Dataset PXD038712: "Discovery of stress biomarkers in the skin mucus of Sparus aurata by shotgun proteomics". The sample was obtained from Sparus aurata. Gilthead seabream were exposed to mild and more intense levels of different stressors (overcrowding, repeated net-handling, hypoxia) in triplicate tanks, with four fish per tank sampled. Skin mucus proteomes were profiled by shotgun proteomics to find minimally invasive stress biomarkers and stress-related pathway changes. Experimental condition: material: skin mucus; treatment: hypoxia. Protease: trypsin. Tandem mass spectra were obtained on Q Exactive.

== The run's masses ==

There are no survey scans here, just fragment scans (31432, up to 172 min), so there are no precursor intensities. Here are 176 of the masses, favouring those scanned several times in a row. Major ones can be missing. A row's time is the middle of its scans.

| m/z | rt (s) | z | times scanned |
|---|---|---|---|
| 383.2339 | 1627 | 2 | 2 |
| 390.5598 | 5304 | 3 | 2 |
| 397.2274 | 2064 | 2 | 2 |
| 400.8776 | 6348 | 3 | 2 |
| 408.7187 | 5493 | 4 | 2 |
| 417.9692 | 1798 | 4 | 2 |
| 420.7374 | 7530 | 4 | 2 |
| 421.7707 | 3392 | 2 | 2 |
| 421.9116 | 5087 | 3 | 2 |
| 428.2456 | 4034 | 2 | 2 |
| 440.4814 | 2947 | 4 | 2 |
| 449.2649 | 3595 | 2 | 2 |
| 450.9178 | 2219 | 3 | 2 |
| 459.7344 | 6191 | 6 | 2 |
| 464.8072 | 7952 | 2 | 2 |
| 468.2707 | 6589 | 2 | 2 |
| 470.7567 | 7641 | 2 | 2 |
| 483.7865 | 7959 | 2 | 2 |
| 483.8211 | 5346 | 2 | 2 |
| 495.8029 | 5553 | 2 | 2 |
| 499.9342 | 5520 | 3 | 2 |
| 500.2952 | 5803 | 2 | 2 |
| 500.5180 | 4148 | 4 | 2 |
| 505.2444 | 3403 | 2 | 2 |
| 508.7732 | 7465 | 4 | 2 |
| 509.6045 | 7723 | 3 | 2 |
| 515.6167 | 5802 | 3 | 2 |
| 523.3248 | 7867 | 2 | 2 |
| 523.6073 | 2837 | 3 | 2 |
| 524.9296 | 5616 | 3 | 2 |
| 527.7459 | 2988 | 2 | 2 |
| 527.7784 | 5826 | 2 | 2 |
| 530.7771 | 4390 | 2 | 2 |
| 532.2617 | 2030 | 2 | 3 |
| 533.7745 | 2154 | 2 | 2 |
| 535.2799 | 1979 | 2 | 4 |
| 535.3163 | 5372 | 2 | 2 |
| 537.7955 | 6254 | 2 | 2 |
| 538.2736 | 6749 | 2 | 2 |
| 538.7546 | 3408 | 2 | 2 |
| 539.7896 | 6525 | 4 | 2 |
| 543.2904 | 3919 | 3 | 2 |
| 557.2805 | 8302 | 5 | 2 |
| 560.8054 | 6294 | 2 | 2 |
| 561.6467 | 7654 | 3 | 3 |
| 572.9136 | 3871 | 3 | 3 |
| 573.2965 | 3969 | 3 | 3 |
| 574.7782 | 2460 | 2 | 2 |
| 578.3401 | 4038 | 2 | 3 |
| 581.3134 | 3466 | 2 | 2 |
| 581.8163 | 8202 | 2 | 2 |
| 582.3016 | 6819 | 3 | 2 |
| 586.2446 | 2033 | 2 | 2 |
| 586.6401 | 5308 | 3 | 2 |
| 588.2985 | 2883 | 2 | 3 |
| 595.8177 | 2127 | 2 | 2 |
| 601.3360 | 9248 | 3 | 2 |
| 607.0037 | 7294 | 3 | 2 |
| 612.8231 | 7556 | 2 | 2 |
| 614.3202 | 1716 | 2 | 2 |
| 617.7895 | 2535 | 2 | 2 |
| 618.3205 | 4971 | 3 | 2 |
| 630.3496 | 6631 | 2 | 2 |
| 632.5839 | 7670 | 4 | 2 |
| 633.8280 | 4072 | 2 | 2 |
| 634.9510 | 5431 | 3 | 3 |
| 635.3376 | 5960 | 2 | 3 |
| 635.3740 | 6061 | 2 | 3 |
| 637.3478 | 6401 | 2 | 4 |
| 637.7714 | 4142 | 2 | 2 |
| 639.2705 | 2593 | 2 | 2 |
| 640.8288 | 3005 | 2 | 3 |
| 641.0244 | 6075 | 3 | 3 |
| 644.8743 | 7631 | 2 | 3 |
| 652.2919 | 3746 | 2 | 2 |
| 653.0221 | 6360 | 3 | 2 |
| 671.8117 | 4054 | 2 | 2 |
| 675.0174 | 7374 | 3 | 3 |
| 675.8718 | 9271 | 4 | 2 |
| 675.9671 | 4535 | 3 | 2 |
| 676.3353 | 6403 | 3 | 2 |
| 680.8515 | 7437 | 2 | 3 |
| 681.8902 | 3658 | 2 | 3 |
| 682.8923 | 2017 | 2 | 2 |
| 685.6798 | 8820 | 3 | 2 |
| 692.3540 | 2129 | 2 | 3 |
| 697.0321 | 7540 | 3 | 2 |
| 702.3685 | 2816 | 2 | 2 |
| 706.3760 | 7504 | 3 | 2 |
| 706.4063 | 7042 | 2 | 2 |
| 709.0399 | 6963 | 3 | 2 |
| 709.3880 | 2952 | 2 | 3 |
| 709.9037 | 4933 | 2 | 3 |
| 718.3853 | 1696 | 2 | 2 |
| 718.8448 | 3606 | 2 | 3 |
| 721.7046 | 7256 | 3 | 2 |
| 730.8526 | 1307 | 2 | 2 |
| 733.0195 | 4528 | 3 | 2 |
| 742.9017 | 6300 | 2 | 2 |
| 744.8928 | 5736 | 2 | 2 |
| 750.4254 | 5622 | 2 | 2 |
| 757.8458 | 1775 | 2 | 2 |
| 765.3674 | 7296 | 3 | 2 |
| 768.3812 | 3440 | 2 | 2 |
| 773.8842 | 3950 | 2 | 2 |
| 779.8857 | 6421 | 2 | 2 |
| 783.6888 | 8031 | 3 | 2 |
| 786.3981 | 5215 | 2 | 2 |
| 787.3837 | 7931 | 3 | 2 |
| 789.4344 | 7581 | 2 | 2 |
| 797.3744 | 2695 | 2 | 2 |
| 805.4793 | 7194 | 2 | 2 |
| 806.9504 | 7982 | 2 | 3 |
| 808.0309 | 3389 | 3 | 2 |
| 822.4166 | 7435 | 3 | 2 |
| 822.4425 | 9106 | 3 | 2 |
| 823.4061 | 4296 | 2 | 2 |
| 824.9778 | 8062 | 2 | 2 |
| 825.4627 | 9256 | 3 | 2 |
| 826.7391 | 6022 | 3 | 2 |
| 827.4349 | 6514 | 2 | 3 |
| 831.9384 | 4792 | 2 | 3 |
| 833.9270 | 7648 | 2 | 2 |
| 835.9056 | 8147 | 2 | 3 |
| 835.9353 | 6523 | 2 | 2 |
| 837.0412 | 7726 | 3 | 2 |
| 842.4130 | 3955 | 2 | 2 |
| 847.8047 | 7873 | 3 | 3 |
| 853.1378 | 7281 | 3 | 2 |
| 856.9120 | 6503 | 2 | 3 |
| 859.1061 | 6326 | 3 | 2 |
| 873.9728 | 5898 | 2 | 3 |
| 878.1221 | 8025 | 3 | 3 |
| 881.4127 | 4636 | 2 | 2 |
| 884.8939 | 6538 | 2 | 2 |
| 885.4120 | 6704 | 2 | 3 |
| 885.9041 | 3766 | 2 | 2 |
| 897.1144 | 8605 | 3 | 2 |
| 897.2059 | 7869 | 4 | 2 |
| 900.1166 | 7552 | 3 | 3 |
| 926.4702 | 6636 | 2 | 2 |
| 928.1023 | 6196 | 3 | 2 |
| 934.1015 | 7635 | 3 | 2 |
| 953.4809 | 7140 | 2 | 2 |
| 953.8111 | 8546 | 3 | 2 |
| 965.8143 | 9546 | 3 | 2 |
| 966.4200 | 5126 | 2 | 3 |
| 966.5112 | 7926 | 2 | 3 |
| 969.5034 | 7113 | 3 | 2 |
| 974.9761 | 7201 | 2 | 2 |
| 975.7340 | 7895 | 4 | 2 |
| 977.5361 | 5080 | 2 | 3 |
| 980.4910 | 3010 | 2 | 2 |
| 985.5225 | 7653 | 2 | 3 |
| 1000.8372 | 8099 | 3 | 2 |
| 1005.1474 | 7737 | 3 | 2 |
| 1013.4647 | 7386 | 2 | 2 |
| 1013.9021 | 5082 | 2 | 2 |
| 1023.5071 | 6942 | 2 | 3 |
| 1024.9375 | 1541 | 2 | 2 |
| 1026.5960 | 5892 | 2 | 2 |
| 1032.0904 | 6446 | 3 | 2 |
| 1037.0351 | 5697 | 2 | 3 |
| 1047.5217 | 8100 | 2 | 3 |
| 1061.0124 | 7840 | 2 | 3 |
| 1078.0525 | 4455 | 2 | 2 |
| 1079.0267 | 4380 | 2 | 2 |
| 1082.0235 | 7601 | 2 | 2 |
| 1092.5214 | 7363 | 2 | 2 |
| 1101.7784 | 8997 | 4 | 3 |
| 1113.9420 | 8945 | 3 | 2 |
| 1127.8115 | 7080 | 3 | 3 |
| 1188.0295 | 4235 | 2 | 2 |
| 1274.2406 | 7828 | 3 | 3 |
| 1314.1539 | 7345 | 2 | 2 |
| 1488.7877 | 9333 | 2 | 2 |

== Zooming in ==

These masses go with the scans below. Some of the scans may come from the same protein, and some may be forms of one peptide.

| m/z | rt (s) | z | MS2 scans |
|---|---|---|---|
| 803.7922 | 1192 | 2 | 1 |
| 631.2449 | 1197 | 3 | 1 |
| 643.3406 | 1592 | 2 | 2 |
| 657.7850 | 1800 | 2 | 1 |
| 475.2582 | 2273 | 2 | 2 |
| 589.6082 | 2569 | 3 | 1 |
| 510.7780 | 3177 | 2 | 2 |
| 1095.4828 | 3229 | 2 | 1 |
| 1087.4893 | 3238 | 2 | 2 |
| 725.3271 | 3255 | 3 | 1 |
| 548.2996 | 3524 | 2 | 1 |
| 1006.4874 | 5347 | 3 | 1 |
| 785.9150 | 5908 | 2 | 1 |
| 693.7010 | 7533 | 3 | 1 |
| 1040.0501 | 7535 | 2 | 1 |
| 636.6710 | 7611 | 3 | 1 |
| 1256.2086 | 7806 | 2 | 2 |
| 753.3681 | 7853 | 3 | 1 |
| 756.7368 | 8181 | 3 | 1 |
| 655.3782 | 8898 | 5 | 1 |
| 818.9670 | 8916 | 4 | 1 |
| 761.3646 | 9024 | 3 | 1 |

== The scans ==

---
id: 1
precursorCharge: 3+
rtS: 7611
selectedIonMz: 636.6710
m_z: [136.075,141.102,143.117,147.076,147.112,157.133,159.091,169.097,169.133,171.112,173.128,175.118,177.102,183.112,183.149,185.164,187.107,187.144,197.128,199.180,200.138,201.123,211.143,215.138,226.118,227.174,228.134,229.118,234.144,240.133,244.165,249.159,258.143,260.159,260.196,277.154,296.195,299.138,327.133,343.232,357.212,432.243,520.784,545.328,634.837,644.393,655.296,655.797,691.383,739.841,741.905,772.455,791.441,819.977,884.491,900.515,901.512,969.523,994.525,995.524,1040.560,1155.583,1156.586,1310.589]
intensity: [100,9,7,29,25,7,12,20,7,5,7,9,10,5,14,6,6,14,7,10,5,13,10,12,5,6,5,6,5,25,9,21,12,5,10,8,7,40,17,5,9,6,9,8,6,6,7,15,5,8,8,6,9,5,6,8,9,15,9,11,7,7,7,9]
Explained peaks:
- 147.11: y1
- 260.20: y2
- 969.52: y8
- 1040.56: y9
- 520.78: y9++
- 1155.58: y10
- 634.84: y11++
- 691.38: y12++
- 741.91: y13++
- 791.44: y14++
- 327.13: b2
- 299.14: a2
- 226.12: internal-APG
- 136.08: Y immonium
- 1156.59: y10 M+1
Candidates:
- YYVTIIDAPGHRDFIK, almost certain
Source protein: Elongation factor 1-alpha (LOC115578801, A0A671YTW0)

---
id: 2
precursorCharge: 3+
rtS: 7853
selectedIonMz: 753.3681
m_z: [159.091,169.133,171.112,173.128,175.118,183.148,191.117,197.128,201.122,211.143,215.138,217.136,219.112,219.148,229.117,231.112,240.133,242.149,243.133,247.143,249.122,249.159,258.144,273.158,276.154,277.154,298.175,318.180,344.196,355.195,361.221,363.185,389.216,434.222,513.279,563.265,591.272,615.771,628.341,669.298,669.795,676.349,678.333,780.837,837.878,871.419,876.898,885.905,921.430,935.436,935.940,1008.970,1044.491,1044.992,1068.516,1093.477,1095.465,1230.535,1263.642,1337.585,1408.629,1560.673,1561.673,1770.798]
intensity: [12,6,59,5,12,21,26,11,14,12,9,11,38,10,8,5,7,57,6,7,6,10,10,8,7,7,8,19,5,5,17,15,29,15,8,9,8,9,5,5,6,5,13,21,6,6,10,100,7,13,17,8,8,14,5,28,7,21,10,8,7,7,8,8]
Explained peaks:
- 276.15: y2
- 363.19: y3
- 434.22: y4
- 563.27: y5
- 676.35: y6
- 921.43: y8
- 1093.48: y10
- 1230.54: y11
- 615.77: y11++
- 1560.67: y14
- 780.84: y14++
- 1770.80: y16
- 885.91: y16++
- 935.44: y17++
- 1008.97: y18++
- 1044.49: y19++
- 171.11: b2
- 242.15: b3
- 389.22: b4
- 258.14: y2-H2O
- 876.90: y16-H2O++
- 361.22: a4
- 169.13: internal-VP-CO
- 173.13: internal-IS-CO
- 183.15: internal-PI-CO
- 191.12: internal-AF-CO
- 197.13: internal-VP
- 201.12: internal-IS
- 211.14: internal-PI
- 215.14: internal-LE-CO
- 219.11: internal-AF
- 219.15: internal-FV-CO
- 243.13: internal-LE
- 247.14: internal-FV
- 298.18: internal-PIS
- 318.18: internal-VAF
- 344.20: internal-FVP
- 355.20: internal-PISG
- 678.33: internal-PISGWH
- 159.09: W immonium
- 935.94: y17++ M+1
- 1044.99: y19++ M+1
- 1561.67: y14 M+1
Candidates:
- AVAFVPISGWHGDNMLEASEK, almost certain
Source protein: Elongation factor 1-alpha (LOC115578801, A0A671YTW0)

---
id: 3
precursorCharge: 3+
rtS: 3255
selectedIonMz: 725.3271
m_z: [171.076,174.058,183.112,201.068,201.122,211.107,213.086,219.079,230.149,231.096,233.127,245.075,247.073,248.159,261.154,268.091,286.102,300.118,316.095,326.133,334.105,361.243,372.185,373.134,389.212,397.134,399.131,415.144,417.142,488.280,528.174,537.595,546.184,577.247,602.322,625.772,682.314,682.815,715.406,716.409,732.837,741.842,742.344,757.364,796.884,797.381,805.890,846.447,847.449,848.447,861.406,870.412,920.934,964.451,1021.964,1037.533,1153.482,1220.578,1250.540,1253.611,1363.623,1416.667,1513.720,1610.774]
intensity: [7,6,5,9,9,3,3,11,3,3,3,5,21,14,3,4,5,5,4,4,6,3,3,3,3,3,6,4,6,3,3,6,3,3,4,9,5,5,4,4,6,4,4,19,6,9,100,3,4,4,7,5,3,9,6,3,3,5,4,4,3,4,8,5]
Explained peaks:
- 248.16: y2
- 361.24: y3
- 1037.53: y8
- 1253.61: y10
- 1416.67: y11
- 1513.72: y12
- 757.36: y12++
- 1610.77: y13
- 805.89: y13++
- 870.41: y14++
- 920.93: y15++
- 964.45: y16++
- 1021.96: y17++
- 247.07: b2
- 334.11: b3
- 230.15: y2-H2O
- 796.88: y13-H2O++
- 797.38: y13-NH3++
- 861.41: y14-H2O++
- 316.10: b3-H2O
- 417.14: b4-H2O
- 546.18: b5-H2O
- 219.08: a2
- 213.09: internal-TE-H2O
- 231.10: internal-TE
Candidates:
- MDSTEPPYSENRYNEITK, almost certain
Source protein: Elongation factor 1-alpha (LOC115578801, A0A671YTW0)
Likely interfering peptide: EVDEQMLNVQNK [z=2] - y2 261.15, y3 389.21, y4 488.28, y5 602.32, y6 715.41, y7 846.45

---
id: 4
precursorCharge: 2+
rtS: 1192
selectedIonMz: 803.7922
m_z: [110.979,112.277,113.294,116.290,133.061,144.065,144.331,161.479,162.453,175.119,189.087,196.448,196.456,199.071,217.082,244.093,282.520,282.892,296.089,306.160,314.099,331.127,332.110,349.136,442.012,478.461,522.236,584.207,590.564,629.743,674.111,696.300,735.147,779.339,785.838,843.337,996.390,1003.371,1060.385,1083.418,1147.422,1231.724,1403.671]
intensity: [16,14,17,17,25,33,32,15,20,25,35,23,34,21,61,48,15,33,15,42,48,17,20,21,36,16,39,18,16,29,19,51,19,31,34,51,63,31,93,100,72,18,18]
Explained peaks:
- 175.12: y1
- 306.16: y2
- 522.24: y4
- 696.30: y6
- 843.34: y7
- 1003.37: y8
- 1060.39: y9
- 1147.42: y10
- 217.08: b2
- 332.11: b3
- 779.34: y7-CH4SO
- 996.39: y9-CH4SO
- 1083.42: y10-CH4SO
- 199.07: b2-H2O
- 314.10: b3-H2O
- 189.09: a2
- 244.09: internal-DQ
- 331.13: internal-DQS
Candidates:
- DTDQSGC[+57.0215]M[+15.9949]SSSEMR, almost certain
Source protein: Calpain-2 catalytic subunit (LOC115597147, A0A671YMV5)

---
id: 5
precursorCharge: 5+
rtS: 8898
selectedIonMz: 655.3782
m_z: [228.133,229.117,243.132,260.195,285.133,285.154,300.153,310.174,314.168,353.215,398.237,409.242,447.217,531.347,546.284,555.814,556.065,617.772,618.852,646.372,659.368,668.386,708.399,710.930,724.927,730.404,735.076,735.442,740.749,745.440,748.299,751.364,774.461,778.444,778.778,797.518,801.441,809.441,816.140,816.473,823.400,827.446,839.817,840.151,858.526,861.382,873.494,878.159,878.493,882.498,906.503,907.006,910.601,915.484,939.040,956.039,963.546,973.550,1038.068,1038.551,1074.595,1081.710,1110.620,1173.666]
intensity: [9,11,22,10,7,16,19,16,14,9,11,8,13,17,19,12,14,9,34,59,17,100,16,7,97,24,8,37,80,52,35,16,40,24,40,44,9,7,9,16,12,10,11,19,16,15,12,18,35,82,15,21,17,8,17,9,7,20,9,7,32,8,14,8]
Explained peaks:
- 310.17: y2
- 409.24: y3
- 735.44: y12++
- 708.40: y18+++
- 1110.62: y19++
- 740.75: y19+++
- 778.44: y20+++
- 816.14: y21+++
- 839.82: y22+++
- 878.16: y23+++
- 827.45: b8
- 809.44: b8-H2O
- 778.78: y20+++ M+1
- 816.47: y21+++ M+1
- 840.15: y22+++ M+1
- 878.49: y23+++ M+1
Candidates:
- TLLEALDAILPPSRPTDKPLRLPLQDVYK, highly likely
Source protein: Elongation factor 1-alpha (LOC115578801, A0A671YTW0)
Likely interfering peptide: KPITVQGLRDQVLVTDLVDASLLK [z=4] - y2 260.20, y5 531.35, y6 646.37, y7 745.44, y8 858.53, y9 973.55, y10 1074.60, y11 1173.67

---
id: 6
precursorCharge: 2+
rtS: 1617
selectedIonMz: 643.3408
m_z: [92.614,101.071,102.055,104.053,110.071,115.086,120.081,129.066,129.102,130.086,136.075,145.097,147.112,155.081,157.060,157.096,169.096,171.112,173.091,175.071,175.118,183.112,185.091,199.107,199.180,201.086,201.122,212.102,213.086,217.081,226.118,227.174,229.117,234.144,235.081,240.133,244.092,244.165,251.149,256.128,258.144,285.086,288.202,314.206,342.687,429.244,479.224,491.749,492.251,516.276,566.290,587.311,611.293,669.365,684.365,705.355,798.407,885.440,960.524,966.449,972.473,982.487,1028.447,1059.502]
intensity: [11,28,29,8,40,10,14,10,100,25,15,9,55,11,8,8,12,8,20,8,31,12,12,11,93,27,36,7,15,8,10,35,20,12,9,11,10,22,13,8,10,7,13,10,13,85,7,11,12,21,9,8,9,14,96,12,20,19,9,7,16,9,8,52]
Explained peaks:
- 147.11: y1
- 429.24: y5
- 516.28: y6
- 587.31: y7
- 684.37: y8
- 342.69: y8++
- 798.41: y9
- 885.44: y10
- 972.47: y11
- 1059.50: y12
- 227.17: b2
- 314.21: b3
- 129.10: y1-H2O
- 130.09: y1-NH3
- 201.12: y2-NH3
- 258.14: y3-NH3
- 199.18: a2
- 101.07: internal-GA-CO
- 129.07: internal-GA
- 155.08: internal-PG
- 157.06: internal-SS-H2O
- 157.10: internal-SP-CO
- 169.10: internal-PA
- 175.07: internal-SS
- 185.09: internal-SP
- 212.10: internal-NP
- 256.13: internal-PAS
Candidates:
- LLSSSNPASPGGAK, almost certain
Source protein: Uncharacterized protein (A0A671XCU6)

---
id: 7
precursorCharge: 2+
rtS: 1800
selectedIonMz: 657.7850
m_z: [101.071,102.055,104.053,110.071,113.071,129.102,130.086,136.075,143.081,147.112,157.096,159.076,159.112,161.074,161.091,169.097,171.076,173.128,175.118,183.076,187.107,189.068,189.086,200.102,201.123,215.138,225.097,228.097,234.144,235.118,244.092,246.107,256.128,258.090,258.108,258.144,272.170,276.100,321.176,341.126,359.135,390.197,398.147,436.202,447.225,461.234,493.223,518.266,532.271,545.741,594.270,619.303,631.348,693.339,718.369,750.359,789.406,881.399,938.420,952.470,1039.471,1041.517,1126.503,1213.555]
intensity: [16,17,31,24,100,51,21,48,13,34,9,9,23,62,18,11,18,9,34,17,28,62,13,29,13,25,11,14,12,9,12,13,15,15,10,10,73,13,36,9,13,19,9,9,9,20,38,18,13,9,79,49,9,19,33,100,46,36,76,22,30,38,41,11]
Explained peaks:
- 147.11: y1
- 234.14: y2
- 321.18: y3
- 436.20: y4
- 493.22: y5
- 594.27: y6
- 693.34: y7
- 750.36: y8
- 881.40: y9
- 938.42: y10
- 1039.47: y11
- 1126.50: y12
- 189.07: b2
- 276.10: b3
- 129.10: y1-H2O
- 130.09: y1-NH3
- 258.09: b3-H2O
- 359.14: b4-H2O
- 161.07: a2
- 157.10: internal-GV
- 159.08: internal-TG
- 161.09: internal-ST-CO
- 171.08: internal-ST-H2O
- 173.13: internal-VT-CO
- 189.09: internal-ST
- 201.12: internal-VT
- 228.10: internal-STG-H2O
- 246.11: internal-STG
- 258.14: internal-GVT
- 104.05: M immonium
Candidates:
- GMSTGMGVTGDSSK, almost certain
Source protein: Family with sequence similarity 83 member Hb (fam83hb, A0A671UF93)

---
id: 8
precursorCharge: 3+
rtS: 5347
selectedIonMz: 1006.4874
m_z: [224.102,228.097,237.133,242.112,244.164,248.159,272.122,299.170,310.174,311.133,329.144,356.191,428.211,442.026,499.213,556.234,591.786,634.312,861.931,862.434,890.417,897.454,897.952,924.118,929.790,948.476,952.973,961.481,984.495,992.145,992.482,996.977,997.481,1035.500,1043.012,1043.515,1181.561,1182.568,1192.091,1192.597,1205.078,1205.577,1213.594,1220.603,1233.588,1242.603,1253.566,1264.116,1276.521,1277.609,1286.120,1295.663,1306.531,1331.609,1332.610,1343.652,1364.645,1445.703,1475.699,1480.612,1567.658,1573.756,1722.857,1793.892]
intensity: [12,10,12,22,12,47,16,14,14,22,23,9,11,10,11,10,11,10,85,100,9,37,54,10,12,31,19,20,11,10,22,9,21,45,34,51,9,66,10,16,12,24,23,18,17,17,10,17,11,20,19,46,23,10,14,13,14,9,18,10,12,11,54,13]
Explained peaks:
- 248.16: y2
- 634.31: y5
- 948.48: y8
- 1035.50: y9
- 1182.57: y10
- 591.79: y10++
- 1295.66: y11
- 1722.86: y16
- 861.93: y16++
- 1793.89: y17
- 897.45: y17++
- 961.48: y18++
- 1043.01: y19++
- 1213.59: y22++
- 1364.65: y26++
- 952.97: y18-NH3++
- 1205.08: y22-NH3++
- 1233.59: y23-NH3++
- 272.12: b3-H2O
- 329.14: b4-H2O
- 224.10: internal-SGP-H2O
- 242.11: internal-SGP
- 428.21: internal-PGSSV
- 862.43: y16++ M+1
- 897.95: y17++ M+1
- 1043.52: y19++ M+1
- 1205.58: y22-NH3++ M+1
Candidates:
- TSTGTSGPSR[+0.9840]YQAPGSSVLFSSNLRDDTK, about even
Source protein: Family with sequence similarity 83 member Hb (fam83hb, A0A671UF93), if the peptide is right

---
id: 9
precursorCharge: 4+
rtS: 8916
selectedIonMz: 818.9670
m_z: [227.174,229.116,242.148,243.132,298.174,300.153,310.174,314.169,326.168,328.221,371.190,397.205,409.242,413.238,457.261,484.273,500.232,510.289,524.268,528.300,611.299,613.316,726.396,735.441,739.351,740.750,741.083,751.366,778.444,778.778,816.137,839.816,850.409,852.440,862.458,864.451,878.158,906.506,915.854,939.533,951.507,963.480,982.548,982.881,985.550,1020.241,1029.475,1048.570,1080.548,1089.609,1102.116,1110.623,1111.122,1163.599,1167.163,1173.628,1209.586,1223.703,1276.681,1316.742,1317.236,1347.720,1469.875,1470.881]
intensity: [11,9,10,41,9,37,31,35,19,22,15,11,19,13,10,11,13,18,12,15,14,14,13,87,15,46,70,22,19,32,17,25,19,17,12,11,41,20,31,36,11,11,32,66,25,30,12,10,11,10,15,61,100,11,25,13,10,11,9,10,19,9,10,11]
Same neutral mass as scan 5, in a different charge state and at about the same time. The peaks in common include that scan's y3, y12++, y19++, y19+++, y20+++, y21+++, y22+++ and y23+++.
Explained peaks:
- 310.17: y2
- 409.24: y3
- 524.27: y4
- 862.46: y7
- 1469.88: y12
- 735.44: y12++
- 1110.62: y19++
- 740.75: y19+++
- 1167.16: y20++
- 778.44: y20+++
- 1223.70: y21++
- 816.14: y21+++
- 839.82: y22+++
- 1316.74: y23++
- 878.16: y23+++
- 915.85: y24+++
- 939.53: y25+++
- 982.55: y26+++
- 1020.24: y27+++
- 328.22: b3
- 457.26: b4
- 528.30: b5
- 1102.12: y19-NH3++
- 510.29: b5-H2O
- 227.17: internal-LL
- 229.12: internal-LD
- 242.15: internal-LQ
- 243.13: internal-LE
- 300.15: internal-ALD
- 314.17: internal-LEA
- 371.19: internal-ALDA
- 413.24: internal-LDAI
- 741.08: y19+++ M+1
- 778.78: y20+++ M+1
- 982.88: y26+++ M+1
- 1111.12: y19++ M+1
- 1317.24: y23++ M+1
- 1470.88: y12 M+1
Candidates:
- TLLEALDAILPPSRPTDKPLRLPLQDVYK, almost certain
Source protein: Elongation factor 1-alpha (LOC115578801, A0A671YTW0)

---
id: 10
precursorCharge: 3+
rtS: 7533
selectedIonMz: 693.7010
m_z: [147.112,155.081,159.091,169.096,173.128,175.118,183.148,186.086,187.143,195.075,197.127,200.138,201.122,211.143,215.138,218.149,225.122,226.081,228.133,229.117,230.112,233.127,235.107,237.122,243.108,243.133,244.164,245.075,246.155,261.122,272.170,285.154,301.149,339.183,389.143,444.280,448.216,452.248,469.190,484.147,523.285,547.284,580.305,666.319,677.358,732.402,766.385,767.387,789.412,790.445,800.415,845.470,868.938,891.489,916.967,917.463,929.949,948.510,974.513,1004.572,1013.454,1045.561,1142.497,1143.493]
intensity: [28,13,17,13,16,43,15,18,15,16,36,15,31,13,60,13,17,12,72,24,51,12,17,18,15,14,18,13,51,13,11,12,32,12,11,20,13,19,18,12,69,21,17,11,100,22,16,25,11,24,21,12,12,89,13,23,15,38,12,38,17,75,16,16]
Explained peaks:
- 175.12: y1
- 580.31: y4
- 677.36: y5
- 339.18: y5++
- 790.45: y6
- 891.49: y7
- 1004.57: y8
- 230.11: b2
- 301.15: b3
- 448.22: b4
- 547.28: b5
Candidates:
- TQAFVSAQNQLTLPYLER, almost certain
Source protein: Prolyl endopeptidase (PREP, A0A671WEK2)

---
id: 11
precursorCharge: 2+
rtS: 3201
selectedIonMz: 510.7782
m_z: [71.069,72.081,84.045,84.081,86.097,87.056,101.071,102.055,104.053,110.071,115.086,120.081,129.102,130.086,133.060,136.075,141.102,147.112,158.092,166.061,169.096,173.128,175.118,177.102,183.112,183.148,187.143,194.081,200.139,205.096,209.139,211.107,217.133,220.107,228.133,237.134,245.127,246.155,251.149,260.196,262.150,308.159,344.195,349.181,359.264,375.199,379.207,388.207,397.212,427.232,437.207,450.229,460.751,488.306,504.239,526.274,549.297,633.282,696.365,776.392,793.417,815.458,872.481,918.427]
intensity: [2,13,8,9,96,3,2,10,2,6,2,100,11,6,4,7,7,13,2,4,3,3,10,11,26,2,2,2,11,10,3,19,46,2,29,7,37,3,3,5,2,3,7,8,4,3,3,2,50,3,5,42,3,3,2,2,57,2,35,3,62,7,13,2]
Explained peaks:
- 175.12: y1
- 262.15: y2
- 349.18: y3
- 450.23: y4
- 549.30: y5
- 696.37: y6
- 793.42: y7
- 397.21: y7++
- 228.13: b2
- 158.09: y1-NH3
- 776.39: y7-NH3
- 388.21: y7-H2O++
- 211.11: b2-NH3
- 308.16: b3-NH3
- 200.14: a2
- 217.13: internal-PF-CO
- 245.13: internal-PF
- 344.20: internal-PFV
- 72.08: V immonium
- 86.10: L/I immonium
- 87.06: N immonium
- 120.08: F immonium
Candidates:
- LNPFVTSSR, almost certain
Source protein: Ribosomal protein L26 (RPL26L1, A0A671Z3D6)

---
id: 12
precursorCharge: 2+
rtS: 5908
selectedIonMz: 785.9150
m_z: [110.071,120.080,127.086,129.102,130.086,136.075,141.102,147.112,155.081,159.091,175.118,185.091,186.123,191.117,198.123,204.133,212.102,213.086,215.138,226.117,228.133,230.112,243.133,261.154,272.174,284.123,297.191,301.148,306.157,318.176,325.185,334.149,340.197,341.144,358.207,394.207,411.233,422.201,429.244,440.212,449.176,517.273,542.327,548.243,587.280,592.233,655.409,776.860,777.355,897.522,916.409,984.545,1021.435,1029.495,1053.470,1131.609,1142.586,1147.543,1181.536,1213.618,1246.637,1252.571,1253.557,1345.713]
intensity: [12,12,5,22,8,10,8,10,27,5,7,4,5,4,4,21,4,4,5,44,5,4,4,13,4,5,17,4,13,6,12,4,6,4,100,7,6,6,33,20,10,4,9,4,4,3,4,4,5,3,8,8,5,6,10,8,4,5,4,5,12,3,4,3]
Explained peaks: -
Candidates: unknown

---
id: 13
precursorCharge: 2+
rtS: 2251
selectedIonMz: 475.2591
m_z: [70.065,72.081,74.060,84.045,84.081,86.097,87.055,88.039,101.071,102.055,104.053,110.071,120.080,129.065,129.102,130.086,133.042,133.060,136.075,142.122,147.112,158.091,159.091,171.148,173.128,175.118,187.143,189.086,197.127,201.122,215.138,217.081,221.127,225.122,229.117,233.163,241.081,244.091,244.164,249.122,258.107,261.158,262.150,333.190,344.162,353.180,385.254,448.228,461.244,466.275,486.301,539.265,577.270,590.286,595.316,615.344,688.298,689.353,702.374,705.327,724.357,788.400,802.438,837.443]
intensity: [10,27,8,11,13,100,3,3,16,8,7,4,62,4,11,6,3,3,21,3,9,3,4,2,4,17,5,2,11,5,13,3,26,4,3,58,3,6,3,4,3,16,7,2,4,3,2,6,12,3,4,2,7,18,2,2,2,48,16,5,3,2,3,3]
Explained peaks:
- 175.12: y1
- 461.24: y4
- 590.29: y5
- 689.35: y6
- 802.44: y7
- 261.16: b2
- 158.09: y1-NH3
- 233.16: a2
- 201.12: internal-VE-CO
- 229.12: internal-VE
- 244.09: internal-EN
- 72.08: V immonium
- 74.06: T immonium
- 84.05: E-H2O immonium
- 86.10: L/I immonium
- 87.06: N immonium
- 102.06: E immonium
- 120.08: F immonium
Candidates:
- FIVENATR, almost certain
Source protein: Calpain-2 catalytic subunit (LOC115597147, A0A671YMV5)

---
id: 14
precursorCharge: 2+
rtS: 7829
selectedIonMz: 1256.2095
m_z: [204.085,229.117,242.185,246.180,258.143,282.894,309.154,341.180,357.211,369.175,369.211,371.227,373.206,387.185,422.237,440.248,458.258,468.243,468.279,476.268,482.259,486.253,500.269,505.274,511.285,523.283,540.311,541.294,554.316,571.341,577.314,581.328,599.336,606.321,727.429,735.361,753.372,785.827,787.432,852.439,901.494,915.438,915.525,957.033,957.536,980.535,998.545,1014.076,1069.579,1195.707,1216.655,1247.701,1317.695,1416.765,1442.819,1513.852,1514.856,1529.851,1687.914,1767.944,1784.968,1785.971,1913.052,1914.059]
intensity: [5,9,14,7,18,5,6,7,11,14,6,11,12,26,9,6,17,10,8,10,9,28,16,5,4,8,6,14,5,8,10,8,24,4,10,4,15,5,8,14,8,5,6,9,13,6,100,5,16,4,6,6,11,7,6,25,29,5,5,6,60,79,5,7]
Explained peaks:
- 246.18: y2
- 476.27: y4
- 577.31: y5
- 901.49: y8
- 998.55: y9
- 1069.58: y10
- 1216.66: y11
- 1317.70: y12
- 1416.77: y13
- 1529.85: y14
- 1687.91: y16
- 1784.97: y17
- 1913.05: y18
- 957.03: y18++
- 229.12: b2
- 387.19: b4
- 486.25: b5
- 599.34: b6
- 727.43: b7
- 1442.82: b14
- 1513.85: b15
- 357.21: y3-H2O
- 458.26: y4-H2O
- 980.54: y9-H2O
- 1767.94: y17-NH3
- 369.18: b4-H2O
- 468.24: b5-H2O
- 581.33: b6-H2O
- 571.34: a6
- 242.19: internal-LK
- 258.14: internal-TGV
- 309.15: internal-PPN
- 369.21: internal-PGTL
- 371.23: internal-TGVL
- 422.24: internal-PPNL
- 468.28: internal-PGTLV
- 523.28: internal-PPNLT
- 957.54: y18++ M+1
- 1514.86: b15 M+1
- 1785.97: y17 M+1
- 1914.06: y18 M+1
Candidates:
- VETGVLKPGTLVTFAPPNLTTEVK, almost certain
Source protein: Elongation factor 1-alpha (LOC115578801, A0A671YTW0)

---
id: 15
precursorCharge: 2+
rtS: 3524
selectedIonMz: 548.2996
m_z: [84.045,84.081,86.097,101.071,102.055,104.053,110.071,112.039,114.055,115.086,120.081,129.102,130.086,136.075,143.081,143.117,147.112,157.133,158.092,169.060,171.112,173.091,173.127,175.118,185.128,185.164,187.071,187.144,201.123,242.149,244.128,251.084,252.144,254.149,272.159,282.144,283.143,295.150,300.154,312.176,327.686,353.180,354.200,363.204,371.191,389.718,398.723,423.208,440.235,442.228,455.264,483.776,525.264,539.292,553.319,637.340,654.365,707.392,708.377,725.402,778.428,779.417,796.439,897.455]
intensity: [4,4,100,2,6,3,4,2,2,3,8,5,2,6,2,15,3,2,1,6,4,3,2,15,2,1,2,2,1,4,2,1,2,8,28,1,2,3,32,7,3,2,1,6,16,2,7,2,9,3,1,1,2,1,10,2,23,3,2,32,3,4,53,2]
Explained peaks:
- 175.12: y1
- 312.18: y2
- 440.24: y3
- 553.32: y4
- 654.37: y5
- 327.69: y5++
- 725.40: y6
- 363.20: y6++
- 796.44: y7
- 398.72: y7++
- 455.26: y8++
- 483.78: y9++
- 187.07: b2
- 300.15: b3
- 371.19: b4
- 442.23: b5
- 158.09: y1-NH3
- 295.15: y2-NH3
- 423.21: y3-NH3
- 637.34: y5-NH3
- 707.39: y6-H2O
- 708.38: y6-NH3
- 354.20: y6-H2O++
- 778.43: y7-H2O
- 779.42: y7-NH3
- 389.72: y7-H2O++
- 169.06: b2-H2O
- 282.14: b3-H2O
- 353.18: b4-H2O
- 525.26: b6-H2O
- 102.06: a1
- 272.16: a3
- 539.29: prec-H2O++
- 115.09: internal-AA-CO
- 143.08: internal-AA
- 143.12: internal-GI-CO
- 157.13: internal-IA-CO
- 171.11: internal-GI
- 173.09: internal-AT
- 185.13: internal-IA
- 242.15: internal-LQ
- 244.13: internal-AAT
- 84.05: Q-NH3 immonium
- 86.10: L/I immonium
- 101.07: Q immonium
- 110.07: H immonium
Candidates:
- [+42.0106]-SGIAATLQHR, almost certain
Source protein: Calpain-2 catalytic subunit (LOC115597147, A0A671YMV5)

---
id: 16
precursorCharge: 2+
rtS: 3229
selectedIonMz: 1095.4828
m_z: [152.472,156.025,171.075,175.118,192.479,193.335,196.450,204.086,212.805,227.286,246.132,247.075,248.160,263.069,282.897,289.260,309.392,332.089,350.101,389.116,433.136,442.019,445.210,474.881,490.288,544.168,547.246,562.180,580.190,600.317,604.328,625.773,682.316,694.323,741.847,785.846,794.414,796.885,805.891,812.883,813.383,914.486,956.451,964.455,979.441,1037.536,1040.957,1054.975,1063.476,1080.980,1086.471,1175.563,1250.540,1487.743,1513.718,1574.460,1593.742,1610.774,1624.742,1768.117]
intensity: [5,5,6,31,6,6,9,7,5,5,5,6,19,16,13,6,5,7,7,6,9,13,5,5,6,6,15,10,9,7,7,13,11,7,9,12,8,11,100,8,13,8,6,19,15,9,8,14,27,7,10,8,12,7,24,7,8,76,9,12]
Relative to scan 3, this peptide measures about 15.99 Da heavier. Shared peaks include scan 3's y2, y8, y12, y13, y13++ and y16++. Moved by the same mass: scan 3's b2 to 263.07, b3 to 350.10.
Explained peaks:
- 248.16: y2
- 490.29: y4
- 604.33: y5
- 1037.54: y8
- 1513.72: y12
- 1610.77: y13
- 805.89: y13++
- 964.46: y16++
- 263.07: b2
- 350.10: b3
- 580.19: b5
- 1593.74: y13-NH3
- 796.89: y13-H2O++
- 332.09: b3-H2O
- 433.14: b4-H2O
- 562.18: b5-H2O
- 1063.48: prec-CH4SO++
- 1086.47: prec-H2O++
Candidates:
- M[+15.9949]DSTEPPYSENRYNEITK, highly likely
Source protein: Elongation factor 1-alpha (LOC115578801, A0A671YTW0)

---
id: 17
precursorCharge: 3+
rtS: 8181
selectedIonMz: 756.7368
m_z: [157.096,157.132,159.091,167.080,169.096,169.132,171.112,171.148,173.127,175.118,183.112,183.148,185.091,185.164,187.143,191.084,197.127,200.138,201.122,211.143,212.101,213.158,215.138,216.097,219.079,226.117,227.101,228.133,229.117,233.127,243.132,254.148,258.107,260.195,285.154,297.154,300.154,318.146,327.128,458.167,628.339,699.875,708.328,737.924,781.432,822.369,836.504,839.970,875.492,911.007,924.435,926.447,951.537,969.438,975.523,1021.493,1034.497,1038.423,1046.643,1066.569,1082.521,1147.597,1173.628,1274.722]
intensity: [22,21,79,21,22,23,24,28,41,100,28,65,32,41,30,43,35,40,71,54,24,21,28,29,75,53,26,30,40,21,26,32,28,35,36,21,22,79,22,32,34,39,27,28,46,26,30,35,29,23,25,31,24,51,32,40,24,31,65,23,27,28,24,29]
Explained peaks:
- 175.12: y1
- 836.50: y7
- 1046.64: y9
- 1274.72: y11
- 737.92: y13++
- 839.97: y15++
- 875.49: y16++
- 911.01: y17++
- 975.52: y18++
- 219.08: b2
- 318.15: b3
- 254.15: b3-CH4SO
- 191.08: a2
- 300.15: internal-AVE
Candidates:
- M[+15.9949]AVEAAGFSLNNPLHQIIVAR via the M+1 peak, almost certain
Source protein: Calpain-2 catalytic subunit (LOC115597147, A0A671YMV5)

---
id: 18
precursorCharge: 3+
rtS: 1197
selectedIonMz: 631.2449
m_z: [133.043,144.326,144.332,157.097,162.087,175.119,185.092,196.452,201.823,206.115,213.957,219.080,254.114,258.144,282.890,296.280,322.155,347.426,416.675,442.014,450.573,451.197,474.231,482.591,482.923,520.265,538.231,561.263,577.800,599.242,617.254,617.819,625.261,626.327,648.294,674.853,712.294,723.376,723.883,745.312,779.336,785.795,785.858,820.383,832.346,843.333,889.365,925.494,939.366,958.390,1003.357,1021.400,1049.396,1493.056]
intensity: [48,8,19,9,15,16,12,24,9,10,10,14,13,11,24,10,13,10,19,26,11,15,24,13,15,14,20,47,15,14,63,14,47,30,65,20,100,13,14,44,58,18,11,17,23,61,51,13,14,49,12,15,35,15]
Against scan 4, this peptide measures about 285.14 Da heavier. Shared peaks include that scan's y1, y7 and y8. Moved by the same mass: scan 4's b3 to 617.25 (b5 here).
Explained peaks:
- 175.12: y1
- 322.16: y2
- 451.20: y3
- 538.23: y4
- 625.26: y5
- 712.29: y6
- 843.33: y7
- 1003.36: y8
- 617.25: b5
- 745.31: b6
- 832.35: b7
- 416.68: b7++
- 889.37: b8
- 1049.40: b9
- 785.80: b14++
- 474.23: y4-CH4SO
- 561.26: y5-CH4SO
- 648.29: y6-CH4SO
- 779.34: y7-CH4SO
- 939.37: y8-CH4SO
- 599.24: b5-H2O
- 1021.40: a9
- 219.08: internal-MS
- 133.04: C(cam) immonium
Candidates:
- ERDTDQSGC[+57.0215]MSSSEM[+15.9949]R, almost certain
Source protein: Calpain-2 catalytic subunit (LOC115597147, A0A671YMV5)

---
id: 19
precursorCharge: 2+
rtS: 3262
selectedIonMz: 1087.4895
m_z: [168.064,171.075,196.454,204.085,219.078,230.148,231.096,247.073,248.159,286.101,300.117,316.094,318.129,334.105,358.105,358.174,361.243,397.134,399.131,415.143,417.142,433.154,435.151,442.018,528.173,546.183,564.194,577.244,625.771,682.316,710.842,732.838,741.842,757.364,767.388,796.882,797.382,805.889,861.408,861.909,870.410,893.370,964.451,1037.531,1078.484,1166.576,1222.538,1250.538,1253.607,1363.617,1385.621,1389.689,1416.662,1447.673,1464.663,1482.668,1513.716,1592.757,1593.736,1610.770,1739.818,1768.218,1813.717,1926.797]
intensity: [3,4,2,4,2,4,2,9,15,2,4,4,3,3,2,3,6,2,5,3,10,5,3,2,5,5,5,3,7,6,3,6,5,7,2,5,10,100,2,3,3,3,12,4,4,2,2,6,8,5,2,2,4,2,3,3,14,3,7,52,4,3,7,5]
The same neutral mass as scan 3, at another charge and at about the same time. Shared peaks include that scan's y10, y11, y12, y12++, y13, y13++, y14++ and y16++.
Explained peaks:
- 248.16: y2
- 361.24: y3
- 767.39: y6
- 1037.53: y8
- 1166.58: y9
- 1253.61: y10
- 1416.66: y11
- 1513.72: y12
- 757.36: y12++
- 1610.77: y13
- 805.89: y13++
- 1739.82: y14
- 870.41: y14++
- 964.45: y16++
- 247.07: b2
- 334.11: b3
- 435.15: b4
- 564.19: b5
- 1813.72: b15
- 1926.80: b16
- 230.15: y2-H2O
- 1592.76: y13-H2O
- 1593.74: y13-NH3
- 796.88: y13-H2O++
- 797.38: y13-NH3++
- 861.41: y14-H2O++
- 316.09: b3-H2O
- 417.14: b4-H2O
- 546.18: b5-H2O
- 219.08: a2
- 1078.48: prec-H2O++
- 231.10: internal-TE
- 300.12: internal-STE-H2O
- 318.13: internal-STE
- 358.17: internal-PPY
- 433.15: internal-DSTE
- 861.91: y14-H2O++ M+1
Candidates:
- MDSTEPPYSENRYNEITK, almost certain
Source protein: Elongation factor 1-alpha (LOC115578801, A0A671YTW0)

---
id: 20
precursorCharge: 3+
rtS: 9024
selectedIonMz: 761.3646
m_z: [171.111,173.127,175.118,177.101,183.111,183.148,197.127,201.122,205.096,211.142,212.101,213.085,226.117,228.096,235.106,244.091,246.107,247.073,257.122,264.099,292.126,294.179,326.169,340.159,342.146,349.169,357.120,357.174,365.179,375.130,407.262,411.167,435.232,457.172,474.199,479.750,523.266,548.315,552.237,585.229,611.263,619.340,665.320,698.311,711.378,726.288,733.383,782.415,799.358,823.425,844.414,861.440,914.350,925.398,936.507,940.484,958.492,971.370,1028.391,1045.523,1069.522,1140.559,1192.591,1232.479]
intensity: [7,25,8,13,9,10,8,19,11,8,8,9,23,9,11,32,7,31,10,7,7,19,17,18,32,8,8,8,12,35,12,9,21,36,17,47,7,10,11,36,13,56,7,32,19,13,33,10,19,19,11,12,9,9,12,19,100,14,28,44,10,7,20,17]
Explained peaks:
- 349.17: y3
- 611.26: y5
- 726.29: y6
- 914.35: y8
- 971.37: y9
- 1028.39: y10
- 1232.48: y12
- 257.12: b3
- 823.43: b9
- 936.51: b10
Candidates:
- AGQADPLLGLLGFGGGMDFDSDK via the M+1 peak, highly likely
Source protein: NAD-dependent protein deacetylase (SIRT2, A0A1P7XN06)

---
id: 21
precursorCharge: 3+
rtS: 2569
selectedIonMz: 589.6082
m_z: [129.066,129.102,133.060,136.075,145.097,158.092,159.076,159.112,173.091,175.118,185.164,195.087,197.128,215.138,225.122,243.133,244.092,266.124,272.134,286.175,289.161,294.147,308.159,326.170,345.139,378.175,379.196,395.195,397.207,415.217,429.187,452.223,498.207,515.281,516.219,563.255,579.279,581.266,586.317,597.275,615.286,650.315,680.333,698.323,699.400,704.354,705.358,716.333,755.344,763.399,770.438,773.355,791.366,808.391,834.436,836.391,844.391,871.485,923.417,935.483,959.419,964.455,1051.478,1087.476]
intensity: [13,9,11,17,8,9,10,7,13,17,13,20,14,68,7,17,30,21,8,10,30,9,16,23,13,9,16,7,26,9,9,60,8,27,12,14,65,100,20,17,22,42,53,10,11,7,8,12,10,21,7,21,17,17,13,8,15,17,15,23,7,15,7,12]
Explained peaks:
- 175.12: y1
- 289.16: y3
- 452.22: y4
- 581.27: y5
- 680.33: y6
- 808.39: y7
- 923.42: y8
- 1051.48: y10
- 195.09: b2
- 266.12: b3
- 429.19: b4
- 516.22: b5
- 615.29: b6
- 716.33: b7
- 773.36: b8
- 844.39: b9
- 959.42: b10
- 1087.48: b11
- 158.09: y1-NH3
- 272.13: y3-NH3
- 563.26: y5-H2O
- 791.37: y7-NH3
- 498.21: b5-H2O
- 597.28: b6-H2O
- 698.32: b7-H2O
- 755.34: b8-H2O
- 378.18: b8-H2O++
- 129.07: internal-GA
- 159.08: internal-TG
- 244.09: internal-DQ
- 345.14: internal-TGAD
- 136.08: Y immonium
Candidates:
- GHAYSVTGADQVEYGGR, almost certain
Source protein: Calpain-2 catalytic subunit (LOC115597147, A0A671YMV5)
Likely interfering peptide: EITALAPSTM[+15.9949]K [z=2] - b2 243.13, y2 294.15, y3 395.20, b4 415.22, y5 579.28, y6 650.32, y7 763.40, y8 834.44, y9 935.48

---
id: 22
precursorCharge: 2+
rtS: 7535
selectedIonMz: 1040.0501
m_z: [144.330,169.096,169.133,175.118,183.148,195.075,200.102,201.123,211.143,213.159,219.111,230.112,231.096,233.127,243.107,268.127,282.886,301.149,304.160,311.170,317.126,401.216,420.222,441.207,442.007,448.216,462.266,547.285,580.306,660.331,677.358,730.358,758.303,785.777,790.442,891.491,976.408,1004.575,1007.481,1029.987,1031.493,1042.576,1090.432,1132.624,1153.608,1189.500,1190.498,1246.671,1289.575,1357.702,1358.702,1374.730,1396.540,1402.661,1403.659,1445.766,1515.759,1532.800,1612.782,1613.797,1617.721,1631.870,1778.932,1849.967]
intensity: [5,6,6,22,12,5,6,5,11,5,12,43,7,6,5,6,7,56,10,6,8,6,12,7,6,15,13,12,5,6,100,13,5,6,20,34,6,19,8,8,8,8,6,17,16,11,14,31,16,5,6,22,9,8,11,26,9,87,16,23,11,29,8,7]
Same neutral mass as scan 10, in a different charge state and at about the same time. The peaks in common include that scan's b4, b5, y1, y4, y5, y6, y7 and y8.
Explained peaks:
- 175.12: y1
- 304.16: y2
- 580.31: y4
- 677.36: y5
- 790.44: y6
- 891.49: y7
- 1004.58: y8
- 1132.62: y9
- 1246.67: y10
- 1374.73: y11
- 1445.77: y12
- 1532.80: y13
- 1631.87: y14
- 1778.93: y15
- 1849.97: y16
- 230.11: b2
- 301.15: b3
- 448.22: b4
- 547.29: b5
- 660.33: y5-NH3
- 1357.70: y11-NH3
- 1515.76: y13-NH3
- 420.22: a4
- 183.15: internal-LP-CO
- 200.10: internal-QA
- 211.14: internal-LP
- 219.11: internal-AF
- 243.11: internal-QN
- 1358.70: y11-NH3 M+1
Candidates:
- TQAFVSAQNQLTLPYLER, almost certain
Source protein: Prolyl endopeptidase (PREP, A0A671WEK2)

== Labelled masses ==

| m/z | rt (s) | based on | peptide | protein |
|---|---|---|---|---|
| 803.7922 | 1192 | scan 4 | DTDQSGC[+57.0215]M[+15.9949]SSSEMR | Calpain-2 catalytic subunit (A0A671YMV5) |
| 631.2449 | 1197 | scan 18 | ERDTDQSGC[+57.0215]MSSSEM[+15.9949]R | Calpain-2 catalytic subunit (A0A671YMV5) |
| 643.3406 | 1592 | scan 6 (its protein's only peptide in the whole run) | LLSSSNPASPGGAK | Uncharacterized protein (A0A671XCU6) (rests on one peptide) |
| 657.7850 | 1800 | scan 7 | GMSTGMGVTGDSSK | fam83hb |
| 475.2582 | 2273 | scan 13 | FIVENATR | Calpain-2 catalytic subunit (A0A671YMV5) |
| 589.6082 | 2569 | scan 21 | GHAYSVTGADQVEYGGR | Calpain-2 catalytic subunit (A0A671YMV5) |
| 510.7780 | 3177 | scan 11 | LNPFVTSSR | RPL26L1 |
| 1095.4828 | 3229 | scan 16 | M[+15.9949]DSTEPPYSENRYNEITK | Elongation factor 1-alpha (A0A671YTW0) |
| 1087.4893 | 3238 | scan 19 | MDSTEPPYSENRYNEITK | Elongation factor 1-alpha (A0A671YTW0) |
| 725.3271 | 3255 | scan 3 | MDSTEPPYSENRYNEITK | Elongation factor 1-alpha (A0A671YTW0) |
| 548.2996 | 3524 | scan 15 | [+42.0106]-SGIAATLQHR | Calpain-2 catalytic subunit (A0A671YMV5) |
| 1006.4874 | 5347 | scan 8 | TSTGTSGPSR[+0.9840]YQAPGSSVLFSSNLRDDTK (only a guess) | fam83hb, if the peptide is right |
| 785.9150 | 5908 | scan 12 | no label | - |
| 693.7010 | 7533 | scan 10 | TQAFVSAQNQLTLPYLER | PREP |
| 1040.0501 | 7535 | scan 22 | TQAFVSAQNQLTLPYLER | PREP |
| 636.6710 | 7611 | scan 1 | YYVTIIDAPGHRDFIK | Elongation factor 1-alpha (A0A671YTW0) |
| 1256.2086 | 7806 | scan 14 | VETGVLKPGTLVTFAPPNLTTEVK | Elongation factor 1-alpha (A0A671YTW0) |
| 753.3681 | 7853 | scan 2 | AVAFVPISGWHGDNMLEASEK | Elongation factor 1-alpha (A0A671YTW0) |
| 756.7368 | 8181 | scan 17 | M[+15.9949]AVEAAGFSLNNPLHQIIVAR via the M+1 peak | Calpain-2 catalytic subunit (A0A671YMV5) |
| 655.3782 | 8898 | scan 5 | TLLEALDAILPPSRPTDKPLRLPLQDVYK | Elongation factor 1-alpha (A0A671YTW0) |
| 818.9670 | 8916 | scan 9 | TLLEALDAILPPSRPTDKPLRLPLQDVYK | Elongation factor 1-alpha (A0A671YTW0) |
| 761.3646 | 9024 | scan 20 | AGQADPLLGLLGFGGGMDFDSDK via the M+1 peak | SIRT2 |

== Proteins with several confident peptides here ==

- Scans 1, 2, 3, 5, 9, 14, 16 and 19: 5 peptides of Elongation factor 1-alpha (LOC115578801, A0A671YTW0). These scans cover residues 85-100, 155-172, 187-207, 227-255 and 267-290 of its 462 residues.
- Scans 4, 13, 15, 17, 18 and 21: 6 peptides of Calpain-2 catalytic subunit (LOC115597147, A0A671YMV5). These scans cover residues 2-11, 87-94, 261-277 and 613-649 of its 700 residues.